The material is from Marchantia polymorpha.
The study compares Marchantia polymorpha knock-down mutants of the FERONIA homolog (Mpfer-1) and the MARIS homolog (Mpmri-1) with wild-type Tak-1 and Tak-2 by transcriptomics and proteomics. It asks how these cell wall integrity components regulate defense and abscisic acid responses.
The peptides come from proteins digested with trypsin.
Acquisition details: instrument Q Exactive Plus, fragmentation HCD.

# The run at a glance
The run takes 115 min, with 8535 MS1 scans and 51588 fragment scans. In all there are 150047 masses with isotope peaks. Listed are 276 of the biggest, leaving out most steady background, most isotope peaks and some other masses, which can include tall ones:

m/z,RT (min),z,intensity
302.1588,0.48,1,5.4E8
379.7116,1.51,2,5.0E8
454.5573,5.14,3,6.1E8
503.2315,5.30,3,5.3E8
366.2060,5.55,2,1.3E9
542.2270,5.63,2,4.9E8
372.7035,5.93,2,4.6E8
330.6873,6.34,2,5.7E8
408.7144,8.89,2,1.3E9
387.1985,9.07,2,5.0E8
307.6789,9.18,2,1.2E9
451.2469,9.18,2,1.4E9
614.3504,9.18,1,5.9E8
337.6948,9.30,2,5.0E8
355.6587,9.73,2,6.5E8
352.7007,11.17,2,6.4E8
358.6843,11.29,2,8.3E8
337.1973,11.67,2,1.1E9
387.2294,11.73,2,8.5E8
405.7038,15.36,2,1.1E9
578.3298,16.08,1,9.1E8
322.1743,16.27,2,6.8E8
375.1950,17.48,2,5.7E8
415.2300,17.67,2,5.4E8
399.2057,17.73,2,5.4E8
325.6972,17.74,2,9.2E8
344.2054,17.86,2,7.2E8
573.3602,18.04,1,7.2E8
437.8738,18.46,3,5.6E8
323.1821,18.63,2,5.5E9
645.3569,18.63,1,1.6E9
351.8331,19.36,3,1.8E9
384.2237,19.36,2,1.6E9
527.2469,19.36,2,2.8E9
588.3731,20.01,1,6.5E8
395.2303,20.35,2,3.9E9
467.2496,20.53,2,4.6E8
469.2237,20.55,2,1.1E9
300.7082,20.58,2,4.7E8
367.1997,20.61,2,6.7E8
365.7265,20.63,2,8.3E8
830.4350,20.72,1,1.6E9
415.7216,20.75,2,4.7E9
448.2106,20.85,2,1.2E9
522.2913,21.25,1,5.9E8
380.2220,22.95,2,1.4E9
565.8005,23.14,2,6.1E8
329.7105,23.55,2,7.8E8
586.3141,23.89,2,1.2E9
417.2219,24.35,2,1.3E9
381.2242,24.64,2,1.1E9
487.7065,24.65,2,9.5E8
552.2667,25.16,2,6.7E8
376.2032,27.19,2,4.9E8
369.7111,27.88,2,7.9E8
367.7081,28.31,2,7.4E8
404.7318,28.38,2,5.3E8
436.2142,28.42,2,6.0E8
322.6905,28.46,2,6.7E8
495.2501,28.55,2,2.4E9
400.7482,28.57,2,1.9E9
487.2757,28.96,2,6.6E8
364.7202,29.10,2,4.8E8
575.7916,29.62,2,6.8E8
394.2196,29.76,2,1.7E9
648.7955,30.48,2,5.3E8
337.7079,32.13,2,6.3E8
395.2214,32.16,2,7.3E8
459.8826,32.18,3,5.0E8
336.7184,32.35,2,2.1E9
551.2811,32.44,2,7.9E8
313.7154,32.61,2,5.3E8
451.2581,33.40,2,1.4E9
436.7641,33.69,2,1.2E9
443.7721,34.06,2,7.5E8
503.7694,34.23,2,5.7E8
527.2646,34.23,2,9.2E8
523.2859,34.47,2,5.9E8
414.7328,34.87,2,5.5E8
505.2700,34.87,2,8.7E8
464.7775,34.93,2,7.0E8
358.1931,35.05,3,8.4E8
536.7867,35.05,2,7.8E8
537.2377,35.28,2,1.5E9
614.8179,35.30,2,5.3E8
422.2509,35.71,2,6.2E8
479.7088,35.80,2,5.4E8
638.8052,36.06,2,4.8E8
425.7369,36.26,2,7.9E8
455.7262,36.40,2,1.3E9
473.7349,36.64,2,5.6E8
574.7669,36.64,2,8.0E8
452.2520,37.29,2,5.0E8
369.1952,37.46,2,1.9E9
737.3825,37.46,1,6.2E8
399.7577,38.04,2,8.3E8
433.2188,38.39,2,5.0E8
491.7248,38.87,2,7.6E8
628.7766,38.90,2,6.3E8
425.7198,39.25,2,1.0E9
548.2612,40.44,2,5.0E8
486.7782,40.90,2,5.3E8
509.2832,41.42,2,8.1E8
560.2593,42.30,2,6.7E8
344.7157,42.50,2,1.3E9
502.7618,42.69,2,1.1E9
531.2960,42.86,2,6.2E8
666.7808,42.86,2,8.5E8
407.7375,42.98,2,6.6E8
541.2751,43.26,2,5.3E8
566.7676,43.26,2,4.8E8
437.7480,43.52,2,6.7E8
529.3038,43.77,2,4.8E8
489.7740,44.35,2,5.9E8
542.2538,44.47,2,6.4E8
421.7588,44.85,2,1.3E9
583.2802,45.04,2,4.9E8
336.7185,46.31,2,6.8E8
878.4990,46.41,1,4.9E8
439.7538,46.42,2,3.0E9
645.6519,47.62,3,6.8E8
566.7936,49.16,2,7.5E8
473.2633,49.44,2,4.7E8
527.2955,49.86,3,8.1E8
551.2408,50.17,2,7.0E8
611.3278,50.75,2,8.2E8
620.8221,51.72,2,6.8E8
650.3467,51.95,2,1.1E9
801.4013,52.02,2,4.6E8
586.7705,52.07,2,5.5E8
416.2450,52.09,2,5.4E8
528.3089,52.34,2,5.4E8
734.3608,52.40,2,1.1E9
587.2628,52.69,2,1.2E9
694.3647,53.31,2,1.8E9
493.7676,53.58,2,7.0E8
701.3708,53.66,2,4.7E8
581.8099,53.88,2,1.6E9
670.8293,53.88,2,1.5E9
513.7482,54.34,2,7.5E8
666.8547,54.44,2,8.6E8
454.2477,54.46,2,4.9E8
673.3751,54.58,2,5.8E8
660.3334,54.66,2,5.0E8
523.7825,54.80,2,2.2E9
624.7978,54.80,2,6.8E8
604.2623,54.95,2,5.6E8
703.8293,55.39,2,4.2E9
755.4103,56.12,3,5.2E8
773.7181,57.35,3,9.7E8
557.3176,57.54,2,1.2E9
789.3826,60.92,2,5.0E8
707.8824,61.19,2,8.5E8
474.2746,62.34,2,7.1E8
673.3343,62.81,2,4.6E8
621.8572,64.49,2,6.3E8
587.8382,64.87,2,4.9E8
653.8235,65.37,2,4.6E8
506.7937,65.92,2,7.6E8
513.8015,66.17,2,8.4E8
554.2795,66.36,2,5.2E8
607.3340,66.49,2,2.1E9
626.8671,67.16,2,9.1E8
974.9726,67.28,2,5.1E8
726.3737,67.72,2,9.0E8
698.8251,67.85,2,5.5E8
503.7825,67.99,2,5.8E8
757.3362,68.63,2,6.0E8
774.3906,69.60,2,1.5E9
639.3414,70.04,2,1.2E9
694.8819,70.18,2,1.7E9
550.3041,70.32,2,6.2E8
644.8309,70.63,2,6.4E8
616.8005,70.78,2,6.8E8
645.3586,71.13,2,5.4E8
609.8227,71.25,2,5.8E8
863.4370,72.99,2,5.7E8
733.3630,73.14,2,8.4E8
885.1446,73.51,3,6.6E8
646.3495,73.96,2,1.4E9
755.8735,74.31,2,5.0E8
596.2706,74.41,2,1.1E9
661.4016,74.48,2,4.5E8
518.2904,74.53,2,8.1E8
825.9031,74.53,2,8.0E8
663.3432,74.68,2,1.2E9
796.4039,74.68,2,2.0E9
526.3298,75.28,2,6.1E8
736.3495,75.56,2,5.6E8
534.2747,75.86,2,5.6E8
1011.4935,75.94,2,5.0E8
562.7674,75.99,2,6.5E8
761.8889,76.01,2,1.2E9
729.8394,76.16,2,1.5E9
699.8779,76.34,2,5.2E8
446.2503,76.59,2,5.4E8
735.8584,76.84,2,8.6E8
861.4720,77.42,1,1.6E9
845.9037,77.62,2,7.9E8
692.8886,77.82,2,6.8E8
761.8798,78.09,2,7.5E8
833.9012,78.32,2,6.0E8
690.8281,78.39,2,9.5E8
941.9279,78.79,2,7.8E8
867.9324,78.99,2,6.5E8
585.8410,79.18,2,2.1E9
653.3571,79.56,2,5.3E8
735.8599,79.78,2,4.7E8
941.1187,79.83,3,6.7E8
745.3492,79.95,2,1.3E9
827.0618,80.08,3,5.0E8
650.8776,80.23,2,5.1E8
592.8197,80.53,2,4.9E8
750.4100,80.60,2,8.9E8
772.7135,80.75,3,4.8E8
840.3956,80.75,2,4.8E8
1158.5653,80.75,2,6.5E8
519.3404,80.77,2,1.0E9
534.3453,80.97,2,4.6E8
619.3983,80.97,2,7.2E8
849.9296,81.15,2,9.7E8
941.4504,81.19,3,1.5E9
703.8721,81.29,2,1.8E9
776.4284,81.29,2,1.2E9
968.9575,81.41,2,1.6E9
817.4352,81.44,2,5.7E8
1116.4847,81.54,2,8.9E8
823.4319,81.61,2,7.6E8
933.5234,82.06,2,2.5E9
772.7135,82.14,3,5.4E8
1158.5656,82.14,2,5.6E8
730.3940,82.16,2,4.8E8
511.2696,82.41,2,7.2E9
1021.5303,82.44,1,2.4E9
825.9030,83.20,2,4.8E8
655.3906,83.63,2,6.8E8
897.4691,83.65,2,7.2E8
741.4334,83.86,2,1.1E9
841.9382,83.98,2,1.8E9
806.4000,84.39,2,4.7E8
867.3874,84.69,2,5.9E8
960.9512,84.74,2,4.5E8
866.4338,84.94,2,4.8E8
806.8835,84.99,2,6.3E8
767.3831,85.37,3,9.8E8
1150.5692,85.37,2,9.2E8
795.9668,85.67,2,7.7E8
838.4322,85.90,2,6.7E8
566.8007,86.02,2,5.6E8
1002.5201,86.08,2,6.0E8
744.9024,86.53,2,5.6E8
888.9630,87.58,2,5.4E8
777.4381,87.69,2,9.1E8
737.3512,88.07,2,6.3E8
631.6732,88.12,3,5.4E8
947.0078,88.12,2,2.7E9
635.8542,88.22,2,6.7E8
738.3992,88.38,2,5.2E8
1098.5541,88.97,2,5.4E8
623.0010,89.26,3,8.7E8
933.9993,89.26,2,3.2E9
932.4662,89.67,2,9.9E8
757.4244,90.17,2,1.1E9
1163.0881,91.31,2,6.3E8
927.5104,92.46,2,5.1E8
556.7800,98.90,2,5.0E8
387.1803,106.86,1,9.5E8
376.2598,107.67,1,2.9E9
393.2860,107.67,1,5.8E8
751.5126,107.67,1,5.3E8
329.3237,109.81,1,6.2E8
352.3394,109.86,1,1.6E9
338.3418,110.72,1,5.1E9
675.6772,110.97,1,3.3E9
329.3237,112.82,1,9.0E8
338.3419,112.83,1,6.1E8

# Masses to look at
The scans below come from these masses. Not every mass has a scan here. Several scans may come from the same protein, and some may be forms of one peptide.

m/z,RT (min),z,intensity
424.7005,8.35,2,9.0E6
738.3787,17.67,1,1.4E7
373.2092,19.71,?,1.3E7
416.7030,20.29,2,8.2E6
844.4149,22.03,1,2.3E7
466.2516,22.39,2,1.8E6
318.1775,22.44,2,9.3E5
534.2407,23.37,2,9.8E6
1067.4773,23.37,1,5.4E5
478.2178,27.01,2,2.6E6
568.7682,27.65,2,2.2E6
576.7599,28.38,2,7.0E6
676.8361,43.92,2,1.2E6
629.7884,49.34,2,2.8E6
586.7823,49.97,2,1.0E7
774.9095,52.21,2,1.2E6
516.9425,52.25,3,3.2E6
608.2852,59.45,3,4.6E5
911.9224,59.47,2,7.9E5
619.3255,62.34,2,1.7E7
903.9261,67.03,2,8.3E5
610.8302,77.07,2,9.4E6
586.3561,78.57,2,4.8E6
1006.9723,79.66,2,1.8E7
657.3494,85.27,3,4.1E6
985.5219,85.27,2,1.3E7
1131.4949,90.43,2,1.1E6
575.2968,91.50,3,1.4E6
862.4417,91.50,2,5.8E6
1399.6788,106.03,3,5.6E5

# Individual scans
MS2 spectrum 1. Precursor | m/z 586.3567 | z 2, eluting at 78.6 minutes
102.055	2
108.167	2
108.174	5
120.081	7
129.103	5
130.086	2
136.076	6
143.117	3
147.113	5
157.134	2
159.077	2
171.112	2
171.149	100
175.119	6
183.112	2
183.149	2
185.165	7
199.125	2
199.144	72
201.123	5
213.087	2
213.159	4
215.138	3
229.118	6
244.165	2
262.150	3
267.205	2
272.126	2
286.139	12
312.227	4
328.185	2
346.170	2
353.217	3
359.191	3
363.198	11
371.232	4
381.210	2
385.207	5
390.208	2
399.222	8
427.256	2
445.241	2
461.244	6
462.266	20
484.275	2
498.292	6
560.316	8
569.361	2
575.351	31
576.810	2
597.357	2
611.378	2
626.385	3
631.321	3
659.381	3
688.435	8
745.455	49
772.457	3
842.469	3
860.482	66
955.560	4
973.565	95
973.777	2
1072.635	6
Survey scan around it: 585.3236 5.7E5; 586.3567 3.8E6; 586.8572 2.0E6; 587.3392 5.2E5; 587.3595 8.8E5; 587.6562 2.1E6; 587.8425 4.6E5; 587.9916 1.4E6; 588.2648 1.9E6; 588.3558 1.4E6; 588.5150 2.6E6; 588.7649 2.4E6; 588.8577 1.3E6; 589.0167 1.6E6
Peaks accounted for:
- y1, 175.119
- y2, 262.150
- y3, 363.198
- y4, 462.266
- y5, 575.351
- y6, 688.435
- y7, 745.455
- y8, 860.482
- y9, 973.565
- y10, 1072.635
- b2, 199.144
- b3, 312.227
- b4, 427.256
- b5, 484.275
- b6, 597.357
- y3-NH3, 346.170
- y4-NH3, 445.241
- y8-H2O, 842.469
- y9-H2O, 955.560
- a2, 171.149
- a6, 569.361
- internal GL-CO, 143.117
- internal GL, 171.112
- internal VT-H2O, 183.112
- internal VI-CO, 185.165
- internal VT, 201.123
- internal VI, 213.159
- internal ID, 229.118
- internal IDG, 286.139
- internal VID, 328.185
- internal VIDG, 385.207
- internal IDGL, 399.222
Peptide candidates:
1. VVIDGLLVTSR [99%]
Protein: DJ-1/PfpI domain-containing protein (AXG93_2121s1300, A0A176WE96)

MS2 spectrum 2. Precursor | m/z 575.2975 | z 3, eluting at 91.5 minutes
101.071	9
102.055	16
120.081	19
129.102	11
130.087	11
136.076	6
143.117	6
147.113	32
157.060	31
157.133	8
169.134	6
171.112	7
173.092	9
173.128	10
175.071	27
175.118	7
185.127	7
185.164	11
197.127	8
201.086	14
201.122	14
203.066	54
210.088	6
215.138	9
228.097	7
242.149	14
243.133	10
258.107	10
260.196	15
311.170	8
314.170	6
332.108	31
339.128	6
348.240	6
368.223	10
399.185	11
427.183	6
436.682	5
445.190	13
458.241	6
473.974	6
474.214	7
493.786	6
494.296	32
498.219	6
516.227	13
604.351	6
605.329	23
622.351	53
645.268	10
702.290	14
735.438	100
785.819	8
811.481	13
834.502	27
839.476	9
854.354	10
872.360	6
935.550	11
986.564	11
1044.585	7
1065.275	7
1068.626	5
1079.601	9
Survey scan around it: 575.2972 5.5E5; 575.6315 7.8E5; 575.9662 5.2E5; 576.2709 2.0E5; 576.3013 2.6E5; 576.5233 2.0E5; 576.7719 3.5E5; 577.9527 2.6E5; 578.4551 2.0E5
Peaks accounted for:
- y1, 147.113
- y2, 260.196
- y4, 494.296
- y5, 622.351
- y6, 735.438
- y6++, 368.223
- y7, 834.502
- y8, 935.550
- y10, 1079.601
- b2, 203.066
- b3, 332.108
- b4, 445.190
- b5, 516.227
- b6, 645.268
- b7, 702.290
- y1-H2O, 129.102
- y1-NH3, 130.087
- y5-NH3, 605.329
- b4-H2O, 427.183
- b5-H2O, 498.219
- b9-H2O, 872.360
- a2, 175.071
- internal LA-CO, 157.133
- internal AE-CO, 173.092
- internal TV-CO, 173.128
- internal LA, 185.127
- internal AE, 201.086
- internal TV, 201.122
- internal EL-CO, 215.138
- internal IQ, 242.149
- internal EL, 243.133
- internal AEG, 258.107
- internal ELA, 314.170
- immonium Q, 101.071
- immonium E, 102.055
- immonium F, 120.081
Peptide candidates:
1. SDELAEGSTVIQSFLK [99%]
Protein: J domain-containing protein (AXG93_2528s1520, A0A176WR65)

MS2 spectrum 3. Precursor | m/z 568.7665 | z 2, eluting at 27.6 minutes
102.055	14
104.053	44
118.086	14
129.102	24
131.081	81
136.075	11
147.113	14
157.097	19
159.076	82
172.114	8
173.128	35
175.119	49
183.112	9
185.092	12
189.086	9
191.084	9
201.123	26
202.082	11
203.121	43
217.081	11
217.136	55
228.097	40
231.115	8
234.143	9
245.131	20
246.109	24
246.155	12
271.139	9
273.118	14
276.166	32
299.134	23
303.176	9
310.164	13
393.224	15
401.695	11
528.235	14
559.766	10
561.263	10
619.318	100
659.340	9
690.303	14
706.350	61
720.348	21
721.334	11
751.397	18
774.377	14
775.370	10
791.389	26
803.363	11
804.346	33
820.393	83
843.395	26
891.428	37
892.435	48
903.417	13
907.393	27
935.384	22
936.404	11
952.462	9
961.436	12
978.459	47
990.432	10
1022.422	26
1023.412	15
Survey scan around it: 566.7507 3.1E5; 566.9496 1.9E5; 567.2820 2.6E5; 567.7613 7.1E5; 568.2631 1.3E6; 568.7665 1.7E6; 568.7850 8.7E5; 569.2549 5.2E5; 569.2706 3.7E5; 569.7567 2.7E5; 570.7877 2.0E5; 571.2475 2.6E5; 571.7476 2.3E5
Peaks accounted for:
- y1, 175.119
- y2, 246.155
- y3, 393.224
- y5, 619.318
- y5++, 310.164
- y6, 706.350
- y7, 820.393
- y8, 891.428
- y9, 978.459
- b2, 159.076
- b3, 246.109
- y7-NH3, 803.363
- y7-H2O++, 401.695
- y9-NH3, 961.436
- b3-H2O, 228.097
- b4-H2O, 299.134
- a2, 131.081
- precursor-H2O++, 559.766
- internal SP-CO, 157.097
- internal SP, 185.092
- internal NS, 202.082
- internal SAN, 273.118
- immonium E, 102.055
Peptide candidates:
1. SASANSPEFAR [90%]
Protein: Pectinesterase (AXG93_4295s2050, A0A176WAU6)

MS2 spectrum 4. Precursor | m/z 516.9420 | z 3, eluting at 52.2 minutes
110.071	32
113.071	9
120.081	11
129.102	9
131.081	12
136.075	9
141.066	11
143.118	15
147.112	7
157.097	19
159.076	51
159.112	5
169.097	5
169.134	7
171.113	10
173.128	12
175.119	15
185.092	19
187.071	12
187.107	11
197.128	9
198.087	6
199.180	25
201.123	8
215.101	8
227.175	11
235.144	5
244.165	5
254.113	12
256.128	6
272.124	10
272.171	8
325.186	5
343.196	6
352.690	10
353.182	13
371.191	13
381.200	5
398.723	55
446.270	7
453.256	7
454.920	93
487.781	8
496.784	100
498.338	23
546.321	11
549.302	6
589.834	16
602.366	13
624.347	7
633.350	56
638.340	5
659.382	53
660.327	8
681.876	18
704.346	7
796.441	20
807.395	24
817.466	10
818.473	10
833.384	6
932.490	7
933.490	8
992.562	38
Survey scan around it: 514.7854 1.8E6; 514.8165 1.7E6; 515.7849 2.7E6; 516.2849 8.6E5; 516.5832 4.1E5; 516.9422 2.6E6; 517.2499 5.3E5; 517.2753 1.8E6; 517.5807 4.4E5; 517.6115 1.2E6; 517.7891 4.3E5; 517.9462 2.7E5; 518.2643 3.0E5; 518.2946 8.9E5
Peaks accounted for:
- y1, 175.119
- y4, 446.270
- y6, 602.366
- y7, 659.382
- y8, 796.441
- y8++, 398.723
- y10, 992.562
- y10++, 496.784
- y11++, 546.321
- y12++, 589.834
- y13++, 633.350
- y14++, 681.876
- y14+++, 454.920
- b2, 187.071
- y10-H2O++, 487.781
- y13-H2O++, 624.347
- a2, 159.076
- a3, 256.128
- internal GV-CO, 129.102
- internal IG-CO, 143.118
- internal GV, 157.097
- internal SV-CO, 159.112
- internal AP, 169.097
- internal VP-CO, 169.134
- internal IG, 171.113
- internal VT-CO, 173.128
- internal PS, 185.092
- internal SV, 187.107
- internal VP, 197.128
- internal VT, 201.123
- internal PSS-H2O, 254.113
- internal PSS, 272.124
- internal PSSV, 371.191
- immonium H, 110.071
Peptide candidates:
1. DAPSSVPVHGGVTIGR [99%]
Protein: Bacterial surface antigen (D15) domain-containing protein (Mp_1g17250, A0AAF6AR56)

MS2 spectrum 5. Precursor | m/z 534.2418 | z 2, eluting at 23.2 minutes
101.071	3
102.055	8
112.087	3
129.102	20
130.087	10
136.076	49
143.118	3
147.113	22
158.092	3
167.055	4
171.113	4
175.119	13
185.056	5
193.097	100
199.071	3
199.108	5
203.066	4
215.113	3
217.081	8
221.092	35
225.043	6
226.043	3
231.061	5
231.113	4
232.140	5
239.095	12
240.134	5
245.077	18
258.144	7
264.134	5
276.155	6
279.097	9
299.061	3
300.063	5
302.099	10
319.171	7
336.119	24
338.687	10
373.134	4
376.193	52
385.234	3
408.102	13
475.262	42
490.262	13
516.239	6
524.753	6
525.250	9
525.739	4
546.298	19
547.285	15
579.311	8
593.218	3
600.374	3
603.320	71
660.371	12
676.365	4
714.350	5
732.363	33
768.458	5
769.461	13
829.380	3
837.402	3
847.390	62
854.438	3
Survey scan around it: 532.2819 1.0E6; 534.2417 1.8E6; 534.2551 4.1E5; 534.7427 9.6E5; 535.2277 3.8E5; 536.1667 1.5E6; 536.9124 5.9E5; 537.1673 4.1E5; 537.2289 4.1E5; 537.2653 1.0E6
Peaks accounted for:
- y1, 175.119
- y2, 232.140
- y3, 319.171
- y4, 376.193
- y5, 475.262
- y6, 546.298
- y7, 603.320
- y8, 732.363
- y9, 847.390
- b2, 221.092
- b3, 336.119
- b6, 593.218
- y1-NH3, 158.092
- y2-NH3, 215.113
- y8-H2O, 714.350
- y9-H2O, 829.380
- a2, 193.097
- internal AV-CO, 143.118
- internal AV, 171.113
- internal DE-CO, 217.081
- internal DE, 245.077
- internal YD, 279.097
- internal DEG, 302.099
- internal DEGA, 373.134
- immonium E, 102.055
- immonium R-NH3, 112.087
- immonium Y, 136.076
Peptide candidates:
1. GYDEGAVGSGR [99%]
Protein: Bacterial surface antigen (D15) domain-containing protein (Mp_1g17250, A0AAF6AR56)

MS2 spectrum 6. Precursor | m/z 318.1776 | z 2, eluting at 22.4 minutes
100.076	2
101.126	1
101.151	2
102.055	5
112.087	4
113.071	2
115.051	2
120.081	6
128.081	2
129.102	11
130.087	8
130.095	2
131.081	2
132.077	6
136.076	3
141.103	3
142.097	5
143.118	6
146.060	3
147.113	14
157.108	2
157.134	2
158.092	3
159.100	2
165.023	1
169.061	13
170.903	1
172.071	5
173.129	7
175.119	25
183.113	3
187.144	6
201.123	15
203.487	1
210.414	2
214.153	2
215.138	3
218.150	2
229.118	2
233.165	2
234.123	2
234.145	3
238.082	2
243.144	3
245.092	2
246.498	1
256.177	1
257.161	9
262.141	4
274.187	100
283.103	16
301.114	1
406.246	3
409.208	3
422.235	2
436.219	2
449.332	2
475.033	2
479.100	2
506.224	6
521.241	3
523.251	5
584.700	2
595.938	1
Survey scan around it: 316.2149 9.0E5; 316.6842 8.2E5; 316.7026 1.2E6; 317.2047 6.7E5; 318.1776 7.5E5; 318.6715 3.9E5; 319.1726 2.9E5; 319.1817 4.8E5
Peaks accounted for: nothing assigned
Peptide candidates: unknown

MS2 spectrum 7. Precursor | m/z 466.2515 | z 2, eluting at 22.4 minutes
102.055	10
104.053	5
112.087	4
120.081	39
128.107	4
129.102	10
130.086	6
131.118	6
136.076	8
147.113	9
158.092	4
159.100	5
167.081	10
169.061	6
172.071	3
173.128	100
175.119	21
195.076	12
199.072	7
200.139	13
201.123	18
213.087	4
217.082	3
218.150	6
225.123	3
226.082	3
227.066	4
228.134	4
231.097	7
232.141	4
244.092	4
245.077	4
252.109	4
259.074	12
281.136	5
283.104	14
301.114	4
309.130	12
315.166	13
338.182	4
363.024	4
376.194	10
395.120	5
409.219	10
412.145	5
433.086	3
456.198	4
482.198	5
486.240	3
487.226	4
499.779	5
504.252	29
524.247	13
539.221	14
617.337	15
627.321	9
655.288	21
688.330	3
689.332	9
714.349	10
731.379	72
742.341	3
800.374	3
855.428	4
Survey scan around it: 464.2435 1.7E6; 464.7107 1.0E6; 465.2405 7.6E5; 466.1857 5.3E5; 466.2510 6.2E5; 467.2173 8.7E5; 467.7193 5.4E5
Peaks accounted for:
- y1, 175.119
- y3, 376.194
- y4, 504.252
- y5, 617.337
- y6, 731.379
- b2, 201.123
- b3, 315.166
- y1-NH3, 158.092
- y4-H2O, 486.240
- y4-NH3, 487.226
- y6-NH3, 714.349
- a2, 173.128
- internal IN-CO, 200.139
- internal IN, 228.134
- immonium R-NH3, 112.087
Peptide candidates:
1. SINIQNSR [98%]
Protein: Bacterial surface antigen (D15) domain-containing protein (Mp_1g17250, A0AAF6AR56)

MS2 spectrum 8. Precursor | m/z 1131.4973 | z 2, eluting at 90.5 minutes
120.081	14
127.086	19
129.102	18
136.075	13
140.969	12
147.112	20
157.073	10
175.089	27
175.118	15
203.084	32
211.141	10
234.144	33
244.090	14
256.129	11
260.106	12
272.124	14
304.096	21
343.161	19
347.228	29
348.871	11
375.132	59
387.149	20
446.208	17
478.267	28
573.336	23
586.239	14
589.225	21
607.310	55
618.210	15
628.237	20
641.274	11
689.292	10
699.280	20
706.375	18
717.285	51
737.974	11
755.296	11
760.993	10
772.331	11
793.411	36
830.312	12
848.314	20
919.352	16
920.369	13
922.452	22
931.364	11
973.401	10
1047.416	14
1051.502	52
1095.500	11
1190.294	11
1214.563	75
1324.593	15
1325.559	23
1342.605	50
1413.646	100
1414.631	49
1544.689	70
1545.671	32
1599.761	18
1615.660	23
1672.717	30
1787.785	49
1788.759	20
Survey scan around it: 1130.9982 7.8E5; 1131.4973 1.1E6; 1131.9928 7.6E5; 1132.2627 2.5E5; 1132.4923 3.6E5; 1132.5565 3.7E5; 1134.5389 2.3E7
Peaks accounted for:
- y1, 147.112
- y2, 234.144
- y3, 347.228
- y4, 478.267
- y5, 607.310
- y6, 706.375
- y7, 793.411
- y8, 922.452
- y9, 1051.502
- y10, 1214.563
- y11, 1342.605
- y12, 1413.646
- y13, 1544.689
- y16, 1787.785
- b2, 203.084
- b3, 260.106
- b4, 375.132
- b6, 589.225
- b8, 717.285
- b9, 848.314
- b10, 919.352
- b11, 1047.416
- y1-H2O, 129.102
- y11-H2O, 1324.593
- b7-H2O, 628.237
- b8-H2O, 699.280
- b9-H2O, 830.312
- a2, 175.089
- a8, 689.292
- internal DGA, 244.090
- internal GDV, 272.124
- internal MGD, 304.096
- internal VDGA, 343.161
- internal GDVD, 387.149
- immonium Y, 136.075
Peptide candidates:
1. AMGDVDGAMAQYEESVEMLSK isolated at M+1 [99%]
Protein: RING-type domain-containing protein (MARPO_0042s0033, A0A2R6X1K1)

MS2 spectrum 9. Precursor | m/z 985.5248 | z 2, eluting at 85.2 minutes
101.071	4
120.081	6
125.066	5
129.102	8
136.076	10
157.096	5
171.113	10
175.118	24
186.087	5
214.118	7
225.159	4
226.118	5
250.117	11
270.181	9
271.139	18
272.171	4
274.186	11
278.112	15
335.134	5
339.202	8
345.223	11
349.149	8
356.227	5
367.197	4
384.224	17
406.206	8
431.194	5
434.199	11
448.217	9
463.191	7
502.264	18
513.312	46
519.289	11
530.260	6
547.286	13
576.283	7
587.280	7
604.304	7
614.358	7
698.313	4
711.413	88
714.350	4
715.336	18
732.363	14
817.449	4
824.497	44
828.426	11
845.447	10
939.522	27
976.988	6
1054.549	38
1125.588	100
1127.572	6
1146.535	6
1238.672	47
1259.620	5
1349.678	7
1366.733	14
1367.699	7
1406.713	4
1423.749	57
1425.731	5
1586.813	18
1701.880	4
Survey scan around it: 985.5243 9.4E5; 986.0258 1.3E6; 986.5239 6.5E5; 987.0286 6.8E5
Peaks accounted for:
- y1, 175.118
- y2, 274.186
- y3, 345.223
- y5, 513.312
- y6, 614.358
- y7, 711.413
- y8, 824.497
- y9, 939.522
- y10, 1054.549
- y11, 1125.588
- y12, 1238.672
- y13, 1366.733
- y14, 1423.749
- y15, 1586.813
- b2, 171.113
- b3, 270.181
- b4, 384.224
- b5, 547.286
- b6, 604.304
- b7, 732.363
- b8, 845.447
- b11, 1146.535
- b12, 1259.620
- y14-NH3, 1406.713
- b4-NH3, 367.197
- b5-NH3, 530.260
- b6-NH3, 587.280
- b7-H2O, 714.350
- b7-NH3, 715.336
- b8-NH3, 828.426
- a4, 356.227
- a5, 519.289
- a8, 817.449
- internal GV-CO, 129.102
- internal GV, 157.096
- internal GQ, 186.087
- internal VN, 214.118
- internal NY-CO, 250.117
- internal GVN, 271.139
- internal NY, 278.112
- internal NYG, 335.134
- internal PAAV, 339.202
- internal YGQ, 349.149
- internal GVNY, 434.199
- internal NYGQ, 463.191
- immonium Q, 101.071
- immonium Y, 136.076
Peptide candidates:
1. IGVNYGQIADDLPTPAAVR [99%]
Protein: glucan endo-1,3-beta-D-glucosidase (AXG93_1112s1360, A0A176WAE4)

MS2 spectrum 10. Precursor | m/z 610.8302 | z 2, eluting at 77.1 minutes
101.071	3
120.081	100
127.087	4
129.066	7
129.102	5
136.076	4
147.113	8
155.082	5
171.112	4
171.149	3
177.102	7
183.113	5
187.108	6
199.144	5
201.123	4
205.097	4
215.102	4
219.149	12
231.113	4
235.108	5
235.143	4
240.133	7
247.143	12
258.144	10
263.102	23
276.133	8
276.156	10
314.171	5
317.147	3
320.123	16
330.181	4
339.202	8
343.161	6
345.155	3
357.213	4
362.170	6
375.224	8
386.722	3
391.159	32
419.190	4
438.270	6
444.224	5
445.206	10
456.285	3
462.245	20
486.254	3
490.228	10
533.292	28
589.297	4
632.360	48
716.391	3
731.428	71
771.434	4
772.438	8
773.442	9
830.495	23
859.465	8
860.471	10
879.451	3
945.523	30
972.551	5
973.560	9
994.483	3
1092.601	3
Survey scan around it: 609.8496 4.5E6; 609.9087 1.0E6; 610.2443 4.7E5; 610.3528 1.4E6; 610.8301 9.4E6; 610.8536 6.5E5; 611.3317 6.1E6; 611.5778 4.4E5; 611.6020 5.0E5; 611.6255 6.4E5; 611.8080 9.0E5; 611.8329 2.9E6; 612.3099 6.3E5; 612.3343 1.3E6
Peaks accounted for:
- y1, 147.113
- y2, 276.156
- y3, 375.224
- y5, 533.292
- y6, 632.360
- y7, 731.428
- y8, 830.495
- y10, 1092.601
- b2, 129.066
- b3, 276.133
- b4, 391.159
- b5, 490.228
- b6, 589.297
- y1-H2O, 129.102
- y2-H2O, 258.144
- y3-H2O, 357.213
- a2, 101.071
- internal VA, 171.112
- internal VV-CO, 171.149
- internal GF-CO, 177.102
- internal SV, 187.108
- internal VV, 199.144
- internal GF, 205.097
- internal DV, 215.102
- internal FD-CO, 235.108
- internal FD, 263.102
- internal DVV, 314.171
- internal GFD, 320.123
- internal FDV, 362.170
- internal GFDV, 419.190
- immonium F, 120.081
Peptide candidates:
1. AGFDVVVASVEK [99%]
Protein: DJ-1/PfpI domain-containing protein (AXG93_2121s1300, A0A176WE96)

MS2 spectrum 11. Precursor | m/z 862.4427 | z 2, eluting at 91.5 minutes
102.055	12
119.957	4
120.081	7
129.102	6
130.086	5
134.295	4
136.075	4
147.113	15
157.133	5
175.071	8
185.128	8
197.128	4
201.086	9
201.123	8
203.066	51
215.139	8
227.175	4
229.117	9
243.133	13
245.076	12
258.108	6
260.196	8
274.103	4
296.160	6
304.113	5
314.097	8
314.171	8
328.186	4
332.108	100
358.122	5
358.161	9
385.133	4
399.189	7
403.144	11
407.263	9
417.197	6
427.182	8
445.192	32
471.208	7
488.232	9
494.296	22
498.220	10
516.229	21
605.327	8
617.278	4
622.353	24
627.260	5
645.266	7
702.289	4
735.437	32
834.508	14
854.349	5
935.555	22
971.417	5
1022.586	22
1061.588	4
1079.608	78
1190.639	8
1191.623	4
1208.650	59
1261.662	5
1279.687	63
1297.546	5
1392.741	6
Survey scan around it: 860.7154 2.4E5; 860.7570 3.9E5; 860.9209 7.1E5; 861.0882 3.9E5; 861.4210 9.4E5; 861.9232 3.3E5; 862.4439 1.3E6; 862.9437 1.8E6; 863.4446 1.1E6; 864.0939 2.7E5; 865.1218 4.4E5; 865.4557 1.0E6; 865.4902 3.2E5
The same neutral mass as scan 2, in a different charge state and at about the same time. The peaks in common include that scan's y1, y2, y4, y5, y6, y7, y8 and y10.
Peaks accounted for:
- y1, 147.113
- y2, 260.196
- y3, 407.263
- y4, 494.296
- y5, 622.353
- y6, 735.437
- y7, 834.508
- y8, 935.555
- y9, 1022.586
- y10, 1079.608
- y11, 1208.650
- y12, 1279.687
- b2, 203.066
- b3, 332.108
- b4, 445.192
- b5, 516.229
- b6, 645.266
- b7, 702.289
- y1-H2O, 129.102
- y1-NH3, 130.086
- y5-NH3, 605.327
- y10-H2O, 1061.588
- y11-H2O, 1190.639
- y11-NH3, 1191.623
- b3-H2O, 314.097
- b4-H2O, 427.182
- b5-H2O, 498.220
- b6-H2O, 627.260
- a2, 175.071
- a3, 304.113
- a4, 417.197
- a5, 488.232
- a6, 617.278
- internal LA-CO, 157.133
- internal LA, 185.128
- internal AE, 201.086
- internal TV, 201.123
- internal EL-CO, 215.139
- internal EL, 243.133
- internal DE, 245.076
- internal AEG, 258.108
- internal EGS, 274.103
- internal ELA-H2O, 296.160
- internal ELA, 314.171
- internal DEL, 358.161
- immonium E, 102.055
- immonium F, 120.081
Peptide candidates:
1. SDELAEGSTVIQSFLK [99%]
Protein: J domain-containing protein (AXG93_2528s1520, A0A176WR65)

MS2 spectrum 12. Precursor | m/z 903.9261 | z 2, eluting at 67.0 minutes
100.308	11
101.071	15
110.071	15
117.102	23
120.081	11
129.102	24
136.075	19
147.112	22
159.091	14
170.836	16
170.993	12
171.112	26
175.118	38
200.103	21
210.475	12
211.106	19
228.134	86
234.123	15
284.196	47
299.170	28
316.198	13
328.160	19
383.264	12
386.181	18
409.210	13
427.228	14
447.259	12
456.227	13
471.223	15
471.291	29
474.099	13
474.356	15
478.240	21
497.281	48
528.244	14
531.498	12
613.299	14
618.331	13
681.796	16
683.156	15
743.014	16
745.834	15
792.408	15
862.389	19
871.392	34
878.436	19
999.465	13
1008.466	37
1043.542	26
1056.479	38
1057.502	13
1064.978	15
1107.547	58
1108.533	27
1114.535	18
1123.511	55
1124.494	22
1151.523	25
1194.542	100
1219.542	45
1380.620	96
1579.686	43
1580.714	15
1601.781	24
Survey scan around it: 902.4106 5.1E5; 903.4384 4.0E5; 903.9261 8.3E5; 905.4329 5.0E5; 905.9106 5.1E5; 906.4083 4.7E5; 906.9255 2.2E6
Peaks accounted for:
- y1, 175.118
- y4, 478.240
- y7, 792.408
- y9, 1008.466
- y10, 1123.511
- y11, 1194.542
- y12, 1380.620
- y14, 1579.686
- b2, 228.134
- b3, 299.170
- b4, 427.228
- b5, 613.299
- y12-H2O++, 681.796
- y13-H2O++, 745.834
- b2-NH3, 211.106
- internal QAQ, 328.160
- internal AQW, 386.181
- immonium Q, 101.071
- immonium W, 159.091
Peptide candidates:
1. VQAQWADSESNITMAR [99%]
Protein: J domain-containing protein (AXG93_2528s1520, A0A176WR65)

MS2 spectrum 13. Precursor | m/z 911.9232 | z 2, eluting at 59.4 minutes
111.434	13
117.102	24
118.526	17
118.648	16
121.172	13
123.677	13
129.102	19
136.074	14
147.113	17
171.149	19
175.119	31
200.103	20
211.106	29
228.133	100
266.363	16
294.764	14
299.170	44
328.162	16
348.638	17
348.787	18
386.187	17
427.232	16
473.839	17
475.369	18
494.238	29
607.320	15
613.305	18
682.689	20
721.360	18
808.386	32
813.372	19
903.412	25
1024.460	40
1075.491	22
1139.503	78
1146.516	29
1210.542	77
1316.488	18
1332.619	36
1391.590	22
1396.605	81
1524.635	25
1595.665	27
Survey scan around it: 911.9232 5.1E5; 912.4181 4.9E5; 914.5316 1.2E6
Relative to scan 12, this peptide measures about 15.99 Da heavier. Recurring here: scan 12's b2, b3, b4, b5 and y1. Moved by the same mass: that scan's y4 to 494.238, y7 to 808.386, y9 to 1024.460, y10 to 1139.503, y11 to 1210.542.
Peaks accounted for:
- y1, 175.119
- y4, 494.238
- y5, 607.320
- y6, 721.360
- y7, 808.386
- y9, 1024.460
- y10, 1139.503
- y11, 1210.542
- y12, 1396.605
- b2, 228.133
- b3, 299.170
- b4, 427.232
- b5, 613.305
- y10-CH4SO, 1075.491
- y12-CH4SO, 1332.619
- b2-NH3, 211.106
- precursor-NH3++, 903.412
- internal QA, 200.103
- internal QAQ, 328.162
Peptide candidates:
1. VQAQWADSESNITM[Oxidation]AR [99%]
Protein: J domain-containing protein (AXG93_2528s1520, A0A176WR65)

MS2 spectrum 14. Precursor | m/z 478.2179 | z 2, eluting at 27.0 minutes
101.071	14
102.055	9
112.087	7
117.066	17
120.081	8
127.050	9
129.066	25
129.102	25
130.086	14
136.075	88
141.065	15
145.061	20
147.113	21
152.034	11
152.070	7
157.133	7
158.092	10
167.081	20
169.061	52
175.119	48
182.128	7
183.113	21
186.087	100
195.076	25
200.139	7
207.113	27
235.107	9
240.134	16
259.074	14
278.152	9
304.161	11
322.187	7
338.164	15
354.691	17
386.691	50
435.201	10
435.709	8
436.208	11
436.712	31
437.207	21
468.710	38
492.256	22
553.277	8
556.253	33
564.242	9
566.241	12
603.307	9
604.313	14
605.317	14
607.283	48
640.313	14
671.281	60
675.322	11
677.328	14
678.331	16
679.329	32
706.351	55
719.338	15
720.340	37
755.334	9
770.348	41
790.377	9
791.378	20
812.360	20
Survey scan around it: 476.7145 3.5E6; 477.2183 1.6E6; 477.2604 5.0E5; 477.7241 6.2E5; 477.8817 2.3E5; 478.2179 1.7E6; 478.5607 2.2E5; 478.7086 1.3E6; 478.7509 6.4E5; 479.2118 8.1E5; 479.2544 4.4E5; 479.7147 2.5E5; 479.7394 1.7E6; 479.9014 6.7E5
Peaks accounted for:
- y1, 175.119
- y2, 322.187
- y4, 556.253
- y5, 671.281
- y6, 770.348
- b2, 186.087
- y4-CH4SO, 492.256
- y5-CH4SO, 607.283
- y6-CH4SO, 706.351
- b2-NH3, 169.061
- a2, 158.092
- immonium Q, 101.071
- immonium R-NH3, 112.087
- immonium F, 120.081
Peptide candidates:
1. GQVDSM[Oxidation]FR [99%]
Protein: Bacterial surface antigen (D15) domain-containing protein (Mp_1g17250, A0AAF6AR56)
Another precursor seems to contribute: GSGDSFQMK/2 at m/z 478.71, with b2 145.061, y1 147.113, y2 278.152, y4 553.277, y5 640.313, y6 755.334, y7 812.360

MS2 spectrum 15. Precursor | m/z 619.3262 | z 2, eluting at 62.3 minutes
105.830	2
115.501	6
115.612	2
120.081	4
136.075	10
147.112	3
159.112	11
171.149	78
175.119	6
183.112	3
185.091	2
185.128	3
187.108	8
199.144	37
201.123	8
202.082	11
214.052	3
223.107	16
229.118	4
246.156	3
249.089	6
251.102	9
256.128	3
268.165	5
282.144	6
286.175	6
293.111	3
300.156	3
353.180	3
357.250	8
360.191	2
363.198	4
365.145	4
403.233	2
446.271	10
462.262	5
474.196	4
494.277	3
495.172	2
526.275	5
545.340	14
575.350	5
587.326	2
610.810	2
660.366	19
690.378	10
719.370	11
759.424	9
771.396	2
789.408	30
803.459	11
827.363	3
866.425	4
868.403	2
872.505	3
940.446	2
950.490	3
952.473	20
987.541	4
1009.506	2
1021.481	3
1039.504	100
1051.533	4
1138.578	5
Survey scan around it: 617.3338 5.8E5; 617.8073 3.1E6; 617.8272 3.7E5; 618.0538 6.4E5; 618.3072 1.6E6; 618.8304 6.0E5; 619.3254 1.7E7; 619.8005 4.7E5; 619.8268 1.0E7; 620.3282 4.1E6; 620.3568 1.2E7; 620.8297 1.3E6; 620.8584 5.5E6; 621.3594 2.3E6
Peaks accounted for:
- y1, 175.119
- y2, 246.156
- y4, 446.271
- y5, 545.340
- y6, 660.366
- y7, 789.408
- y8, 952.473
- y9, 1039.504
- y10, 1138.578
- b2, 199.144
- b3, 286.175
- y7-H2O, 771.396
- b3-H2O, 268.165
- a2, 171.149
- precursor-NH3++, 610.810
- internal VS-CO, 159.112
- internal SL-H2O, 183.112
- internal LA, 185.128
- internal VS, 187.108
- internal SL, 201.123
- internal SY-CO, 223.107
- internal SY, 251.102
- internal YE, 293.111
- internal SYED, 495.172
- immonium Y, 136.075
Peptide candidates:
1. VVSYEDVSLAR [99%]
Protein: RING-type domain-containing protein (MARPO_0042s0033, A0A2R6X1K1)

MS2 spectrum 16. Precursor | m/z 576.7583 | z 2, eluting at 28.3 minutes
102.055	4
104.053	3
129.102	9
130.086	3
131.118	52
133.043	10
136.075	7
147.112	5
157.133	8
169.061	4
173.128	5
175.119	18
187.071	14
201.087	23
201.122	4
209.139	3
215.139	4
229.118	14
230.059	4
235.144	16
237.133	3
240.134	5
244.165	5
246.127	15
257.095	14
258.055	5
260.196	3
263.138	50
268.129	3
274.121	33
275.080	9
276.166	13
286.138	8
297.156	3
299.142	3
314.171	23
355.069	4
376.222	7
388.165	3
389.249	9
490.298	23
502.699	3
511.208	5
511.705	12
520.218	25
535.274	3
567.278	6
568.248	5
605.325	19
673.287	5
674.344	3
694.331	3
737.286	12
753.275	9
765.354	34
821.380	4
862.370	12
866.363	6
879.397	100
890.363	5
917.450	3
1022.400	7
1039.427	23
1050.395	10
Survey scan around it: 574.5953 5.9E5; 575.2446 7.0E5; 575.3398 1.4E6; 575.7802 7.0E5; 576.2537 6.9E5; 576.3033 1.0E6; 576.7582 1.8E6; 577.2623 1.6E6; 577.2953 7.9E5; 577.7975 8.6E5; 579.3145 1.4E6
Peaks accounted for:
- y1, 175.119
- y2, 276.166
- y3, 389.249
- y4, 490.298
- y5, 605.325
- y6, 765.354
- y7, 879.397
- y8, 1039.427
- y8++, 520.218
- b2, 274.121
- b3, 388.165
- y7-NH3, 862.370
- y8-NH3, 1022.400
- y8-H2O++, 511.208
- y8-NH3++, 511.705
- a2, 246.127
- precursor-NH3++, 568.248
- internal TL, 215.139
- internal C[Carbamidomethyl]N, 275.080
- immonium C(cam), 133.043
Peptide candidates:
1. LC[Carbamidomethyl]NC[Carbamidomethyl]DTLTR [99%]
Protein: DJ-1/PfpI domain-containing protein (AXG93_2121s1300, A0A176WE96)

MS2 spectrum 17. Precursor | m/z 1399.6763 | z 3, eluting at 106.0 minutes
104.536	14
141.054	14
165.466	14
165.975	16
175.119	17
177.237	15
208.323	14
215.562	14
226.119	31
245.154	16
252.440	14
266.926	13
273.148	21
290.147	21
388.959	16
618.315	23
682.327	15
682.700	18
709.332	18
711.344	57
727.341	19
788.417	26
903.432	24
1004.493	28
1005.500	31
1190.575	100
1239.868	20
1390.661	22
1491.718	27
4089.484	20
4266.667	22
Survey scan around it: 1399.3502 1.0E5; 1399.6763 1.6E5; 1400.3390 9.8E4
Peaks accounted for: nothing assigned
Peptide candidates: not identified

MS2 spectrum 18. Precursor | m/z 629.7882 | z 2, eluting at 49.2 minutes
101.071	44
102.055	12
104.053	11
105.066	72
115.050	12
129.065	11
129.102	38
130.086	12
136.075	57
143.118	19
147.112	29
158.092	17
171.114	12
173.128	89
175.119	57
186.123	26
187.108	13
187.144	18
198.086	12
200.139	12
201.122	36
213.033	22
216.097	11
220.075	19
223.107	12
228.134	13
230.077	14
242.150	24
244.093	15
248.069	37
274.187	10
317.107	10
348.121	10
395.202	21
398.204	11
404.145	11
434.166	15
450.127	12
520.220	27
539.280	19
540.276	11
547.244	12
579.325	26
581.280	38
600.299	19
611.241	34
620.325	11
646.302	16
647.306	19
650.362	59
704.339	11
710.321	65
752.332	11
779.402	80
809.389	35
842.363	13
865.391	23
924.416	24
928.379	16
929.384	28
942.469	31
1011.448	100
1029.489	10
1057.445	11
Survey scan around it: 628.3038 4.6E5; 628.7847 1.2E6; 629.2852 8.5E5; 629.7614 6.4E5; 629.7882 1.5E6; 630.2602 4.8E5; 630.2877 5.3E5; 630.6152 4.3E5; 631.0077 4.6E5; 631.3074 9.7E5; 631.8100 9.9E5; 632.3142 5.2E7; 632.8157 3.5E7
Peaks accounted for:
- y1, 175.119
- y4, 579.325
- y5, 650.362
- y6, 779.402
- y7, 942.469
- y8, 1029.489
- b2, 115.050
- b3, 230.077
- b4, 317.107
- y1-NH3, 158.092
- immonium Q, 101.071
- immonium E, 102.055
- immonium Y, 136.075
Peptide candidates:
1. GGDSYEAYQLR [99%]
Protein: J domain-containing protein (AXG93_2528s1520, A0A176WR65)
Another precursor seems to contribute: SC[Carbamidomethyl]SDVEWYGR/2 at m/z 629.76, with b2 248.069, y3 395.202, b4 450.127, y4 581.280, y5 710.321, y6 809.389, y7 924.416, y8 1011.448

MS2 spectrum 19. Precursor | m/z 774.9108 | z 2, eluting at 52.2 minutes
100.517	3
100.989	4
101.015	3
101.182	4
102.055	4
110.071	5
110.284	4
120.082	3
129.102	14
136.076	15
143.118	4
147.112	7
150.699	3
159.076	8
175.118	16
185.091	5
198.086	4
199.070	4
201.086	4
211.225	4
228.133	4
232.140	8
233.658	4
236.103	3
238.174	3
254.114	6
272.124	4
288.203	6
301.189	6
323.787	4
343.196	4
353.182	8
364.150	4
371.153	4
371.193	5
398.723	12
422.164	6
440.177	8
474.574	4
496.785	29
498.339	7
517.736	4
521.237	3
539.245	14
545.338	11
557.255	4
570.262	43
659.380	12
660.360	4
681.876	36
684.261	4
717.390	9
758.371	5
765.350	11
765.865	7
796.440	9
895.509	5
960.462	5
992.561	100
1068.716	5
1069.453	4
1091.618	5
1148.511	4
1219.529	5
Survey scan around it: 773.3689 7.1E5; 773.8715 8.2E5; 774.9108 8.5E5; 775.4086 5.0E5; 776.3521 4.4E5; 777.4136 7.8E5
The same neutral mass as scan 4, in a different charge state and at about the same time. Recurring here: that scan's y1, y7, y8, y8++, y10, y10++ and y14++.
Peaks accounted for:
- y1, 175.118
- y2, 232.140
- y5, 545.338
- y7, 659.380
- y8, 796.440
- y8++, 398.723
- y9, 895.509
- y10, 992.561
- y10++, 496.785
- y14++, 681.876
- y15++, 717.390
- b4, 371.153
- b6, 557.255
- b5-H2O, 440.177
- b6-H2O, 539.245
- a2, 159.076
- internal PS, 185.091
- internal PSS-H2O, 254.114
- internal PSS, 272.124
- internal PSSV, 371.193
- immonium H, 110.071
Peptide candidates:
1. DAPSSVPVHGGVTIGR [99%]
Protein: Bacterial surface antigen (D15) domain-containing protein (Mp_1g17250, A0AAF6AR56)

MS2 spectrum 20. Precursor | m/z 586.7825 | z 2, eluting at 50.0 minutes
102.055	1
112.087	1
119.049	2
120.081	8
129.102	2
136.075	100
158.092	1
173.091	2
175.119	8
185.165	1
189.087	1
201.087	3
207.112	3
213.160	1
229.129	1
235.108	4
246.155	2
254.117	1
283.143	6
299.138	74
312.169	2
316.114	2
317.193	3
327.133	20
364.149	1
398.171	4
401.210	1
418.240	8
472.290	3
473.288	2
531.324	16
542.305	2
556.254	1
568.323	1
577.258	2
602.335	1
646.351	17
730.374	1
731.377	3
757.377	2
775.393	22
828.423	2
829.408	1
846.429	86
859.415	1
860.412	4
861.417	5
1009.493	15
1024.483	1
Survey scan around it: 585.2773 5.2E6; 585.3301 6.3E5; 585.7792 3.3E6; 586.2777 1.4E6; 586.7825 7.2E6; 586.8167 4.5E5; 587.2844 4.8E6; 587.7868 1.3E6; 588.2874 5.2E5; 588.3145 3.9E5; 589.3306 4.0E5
Peaks accounted for:
- y1, 175.119
- y2, 246.155
- y3, 317.193
- y4, 418.240
- y5, 531.324
- y6, 646.351
- y7, 775.393
- y8, 846.429
- y9, 1009.493
- b2, 327.133
- b3, 398.171
- y1-NH3, 158.092
- y2-NH3, 229.129
- y4-NH3, 401.210
- y7-H2O, 757.377
- y8-H2O, 828.423
- y8-NH3, 829.408
- a2, 299.138
- internal TA, 173.091
- internal AE, 201.087
- internal YA-CO, 207.112
- internal YA, 235.108
- internal AED, 316.114
- internal YAE, 364.149
- immonium E, 102.055
- immonium R-NH3, 112.087
- immonium Y, 136.075
Peptide candidates:
1. YYAEDLTAAR [99%]
Protein: RING-type domain-containing protein (MARPO_0042s0033, A0A2R6X1K1)

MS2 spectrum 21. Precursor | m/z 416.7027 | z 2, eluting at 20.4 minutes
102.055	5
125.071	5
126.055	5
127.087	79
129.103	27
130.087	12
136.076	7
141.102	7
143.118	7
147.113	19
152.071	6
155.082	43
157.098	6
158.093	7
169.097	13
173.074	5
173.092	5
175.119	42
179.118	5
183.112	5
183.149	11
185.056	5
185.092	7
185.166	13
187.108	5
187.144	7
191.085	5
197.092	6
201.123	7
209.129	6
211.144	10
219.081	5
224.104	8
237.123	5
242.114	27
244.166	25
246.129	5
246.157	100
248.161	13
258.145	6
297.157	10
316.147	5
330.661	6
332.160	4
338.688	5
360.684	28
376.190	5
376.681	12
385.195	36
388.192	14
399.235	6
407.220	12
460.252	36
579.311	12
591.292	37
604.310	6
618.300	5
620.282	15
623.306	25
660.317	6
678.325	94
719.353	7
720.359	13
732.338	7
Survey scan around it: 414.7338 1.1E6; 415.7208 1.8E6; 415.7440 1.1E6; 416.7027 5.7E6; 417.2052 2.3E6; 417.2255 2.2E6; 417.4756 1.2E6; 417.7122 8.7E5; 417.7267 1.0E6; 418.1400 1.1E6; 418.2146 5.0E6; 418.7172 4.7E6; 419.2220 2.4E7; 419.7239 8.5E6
Peaks accounted for:
- y1, 175.119
- y2, 246.157
- y4, 460.252
- y5, 591.292
- y6, 678.325
- y7++, 388.192
- b2, 155.082
- b3, 242.114
- y1-NH3, 158.093
- y6-H2O, 660.317
- y6-H2O++, 330.661
- b3-H2O, 224.104
- a2, 127.087
- internal PS-CO, 157.098
- internal PS, 185.092
- internal SM-CO, 191.085
- internal SM, 219.081
Peptide candidates:
1. GPSMVDAR [99%]
Protein: glucan endo-1,3-beta-D-glucosidase (AXG93_1112s1360, A0A176WAE4)

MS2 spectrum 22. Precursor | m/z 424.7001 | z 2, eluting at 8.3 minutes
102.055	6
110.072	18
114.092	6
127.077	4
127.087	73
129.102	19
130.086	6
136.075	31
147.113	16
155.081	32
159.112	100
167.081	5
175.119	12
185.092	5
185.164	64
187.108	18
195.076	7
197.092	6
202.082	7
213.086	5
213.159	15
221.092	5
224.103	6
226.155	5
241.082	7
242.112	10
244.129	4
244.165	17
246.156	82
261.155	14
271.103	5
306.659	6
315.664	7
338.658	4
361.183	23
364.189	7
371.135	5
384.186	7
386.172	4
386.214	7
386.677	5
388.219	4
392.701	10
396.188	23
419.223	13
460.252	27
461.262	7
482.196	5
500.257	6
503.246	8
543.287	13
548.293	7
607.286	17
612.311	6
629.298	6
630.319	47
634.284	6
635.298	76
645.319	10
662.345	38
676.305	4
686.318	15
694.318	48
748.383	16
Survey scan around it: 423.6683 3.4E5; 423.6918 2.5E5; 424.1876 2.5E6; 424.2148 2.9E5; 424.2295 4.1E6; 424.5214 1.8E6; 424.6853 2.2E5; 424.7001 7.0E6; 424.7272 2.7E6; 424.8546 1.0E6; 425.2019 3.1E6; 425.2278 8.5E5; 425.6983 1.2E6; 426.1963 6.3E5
Against scan 21, this peptide measures about 15.99 Da heavier. Shared peaks include that scan's b2, b3, y1, y2 and y4. Moved by the same mass, divided by the ion's charge: scan 21's y5 to 607.286, y6 to 694.318, y7++ to 396.188.
Peaks accounted for:
- y1, 175.119
- y2, 246.156
- y3, 361.183
- y4, 460.252
- y5, 607.286
- y6, 694.318
- y7++, 396.188
- b2, 155.081
- b3, 242.112
- y5-CH4SO, 543.287
- y6-CH4SO, 630.319
- y6-H2O, 676.305
- y6-H2O++, 338.658
- y7-CH4SO++, 364.189
- b3-H2O, 224.103
- b4-H2O, 371.135
- a2, 127.087
- precursor-CH4SO++, 392.701
Peptide candidates:
1. GPSM[Oxidation]VDAR [99%]
Protein: glucan endo-1,3-beta-D-glucosidase (AXG93_1112s1360, A0A176WAE4)

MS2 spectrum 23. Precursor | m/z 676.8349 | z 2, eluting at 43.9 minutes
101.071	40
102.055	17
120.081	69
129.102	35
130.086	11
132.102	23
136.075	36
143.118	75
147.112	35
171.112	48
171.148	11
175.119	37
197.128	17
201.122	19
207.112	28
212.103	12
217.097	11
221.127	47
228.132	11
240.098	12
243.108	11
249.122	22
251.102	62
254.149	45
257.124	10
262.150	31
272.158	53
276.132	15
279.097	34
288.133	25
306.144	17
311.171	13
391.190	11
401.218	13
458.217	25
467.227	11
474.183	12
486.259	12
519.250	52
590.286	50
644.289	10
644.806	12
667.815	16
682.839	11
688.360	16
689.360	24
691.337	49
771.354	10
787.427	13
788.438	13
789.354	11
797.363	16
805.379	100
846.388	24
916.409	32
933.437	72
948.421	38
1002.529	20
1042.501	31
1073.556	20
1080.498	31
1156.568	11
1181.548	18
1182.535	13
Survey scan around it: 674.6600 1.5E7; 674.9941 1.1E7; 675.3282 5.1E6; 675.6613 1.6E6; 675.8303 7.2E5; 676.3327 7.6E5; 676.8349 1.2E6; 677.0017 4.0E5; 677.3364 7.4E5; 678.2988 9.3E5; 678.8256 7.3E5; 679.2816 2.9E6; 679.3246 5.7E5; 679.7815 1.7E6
Peaks accounted for:
- y1, 175.119
- y2, 262.150
- y3, 391.190
- y5, 519.250
- y6, 590.286
- y7, 691.337
- y8, 805.379
- y9, 933.437
- y9++, 467.227
- y10, 1080.498
- y11, 1181.548
- b2, 171.112
- b3, 272.158
- y9-NH3, 916.409
- y9-H2O++, 458.217
- b3-H2O, 254.149
- b4-H2O, 401.218
- a2, 143.118
- precursor-NH3++, 667.815
- internal TF-CO, 221.127
- internal QN, 243.108
- internal TF, 249.122
- internal FQ, 276.132
- immonium Q, 101.071
- immonium E, 102.055
- immonium F, 120.081
Peptide candidates:
1. GITFQNTAGAESR isolated at M+1 [99%]
Protein: Pectinesterase (AXG93_4295s2050, A0A176WAU6)

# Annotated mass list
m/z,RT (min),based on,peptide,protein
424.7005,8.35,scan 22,GPSM[Oxidation]VDAR,"glucan endo-1,3-beta-D-glucosidase (A0A176WAE4)"
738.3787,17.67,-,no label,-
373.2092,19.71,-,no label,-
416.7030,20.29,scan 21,GPSMVDAR,"glucan endo-1,3-beta-D-glucosidase (A0A176WAE4)"
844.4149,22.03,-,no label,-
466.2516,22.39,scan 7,SINIQNSR,Bacterial surface antigen (D15) domain-containing protein (A0AAF6AR56)
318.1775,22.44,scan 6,no label,-
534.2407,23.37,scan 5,GYDEGAVGSGR,Bacterial surface antigen (D15) domain-containing protein (A0AAF6AR56)
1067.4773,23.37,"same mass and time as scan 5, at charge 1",GYDEGAVGSGR,Bacterial surface antigen (D15) domain-containing protein (A0AAF6AR56)
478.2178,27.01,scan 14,GQVDSM[Oxidation]FR,Bacterial surface antigen (D15) domain-containing protein (A0AAF6AR56)
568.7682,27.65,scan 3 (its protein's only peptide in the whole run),SASANSPEFAR,Pectinesterase (A0A176WAU6) (rests on one peptide)
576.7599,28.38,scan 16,LC[Carbamidomethyl]NC[Carbamidomethyl]DTLTR,DJ-1/PfpI domain-containing protein (A0A176WE96)
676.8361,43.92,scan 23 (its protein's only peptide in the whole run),GITFQNTAGAESR isolated at M+1,Pectinesterase (A0A176WAU6) (rests on one peptide)
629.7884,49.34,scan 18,GGDSYEAYQLR,J domain-containing protein (A0A176WR65)
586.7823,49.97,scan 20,YYAEDLTAAR,RING-type domain-containing protein (A0A2R6X1K1)
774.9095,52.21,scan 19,DAPSSVPVHGGVTIGR,Bacterial surface antigen (D15) domain-containing protein (A0AAF6AR56)
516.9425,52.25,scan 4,DAPSSVPVHGGVTIGR,Bacterial surface antigen (D15) domain-containing protein (A0AAF6AR56)
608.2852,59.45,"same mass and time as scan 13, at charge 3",VQAQWADSESNITM[Oxidation]AR,J domain-containing protein (A0A176WR65)
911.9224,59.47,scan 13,VQAQWADSESNITM[Oxidation]AR,J domain-containing protein (A0A176WR65)
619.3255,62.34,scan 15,VVSYEDVSLAR,RING-type domain-containing protein (A0A2R6X1K1)
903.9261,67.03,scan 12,VQAQWADSESNITMAR,J domain-containing protein (A0A176WR65)
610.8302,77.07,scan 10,AGFDVVVASVEK,DJ-1/PfpI domain-containing protein (A0A176WE96)
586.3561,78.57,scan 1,VVIDGLLVTSR,DJ-1/PfpI domain-containing protein (A0A176WE96)
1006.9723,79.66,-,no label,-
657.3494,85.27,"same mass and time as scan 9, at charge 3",IGVNYGQIADDLPTPAAVR,"glucan endo-1,3-beta-D-glucosidase (A0A176WAE4)"
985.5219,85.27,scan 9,IGVNYGQIADDLPTPAAVR,"glucan endo-1,3-beta-D-glucosidase (A0A176WAE4)"
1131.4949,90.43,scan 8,AMGDVDGAMAQYEESVEMLSK isolated at M+1,RING-type domain-containing protein (A0A2R6X1K1)
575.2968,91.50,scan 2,SDELAEGSTVIQSFLK,J domain-containing protein (A0A176WR65)
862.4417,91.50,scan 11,SDELAEGSTVIQSFLK,J domain-containing protein (A0A176WR65)
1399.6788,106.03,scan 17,no label,-

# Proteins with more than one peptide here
- Scans 1, 10 and 16: 3 peptides of DJ-1/PfpI domain-containing protein (AXG93_2121s1300, A0A176WE96). These scans cover residues 333-344, 385-393 and 447-457 of its 500 residues.
- Scans 2, 11, 12, 13 and 18: 3 peptides of J domain-containing protein (AXG93_2528s1520, A0A176WR65). These scans cover residues 335-350, 564-579 and 611-621 of its 622 residues.
- Scans 3 and 23: 2 peptides of Pectinesterase (AXG93_4295s2050, A0A176WAU6). These scans cover residues 70-80 and 340-352 of its 570 residues.
- Scans 4, 5, 7, 14 and 19: 4 peptides of Bacterial surface antigen (D15) domain-containing protein (Mp_1g17250, A0AAF6AR56). These scans cover residues 446-453, 471-478, 490-505 and 644-654 of its 741 residues.
- Scans 8, 15 and 20: 3 peptides of RING-type domain-containing protein (MARPO_0042s0033, A0A2R6X1K1). These scans cover residues 148-158, 219-239 and 263-272 of its 366 residues.
- Scans 9, 21 and 22: 2 peptides of glucan endo-1,3-beta-D-glucosidase (AXG93_1112s1360, A0A176WAE4). These scans cover residues 26-44 and 276-283 of its 351 residues.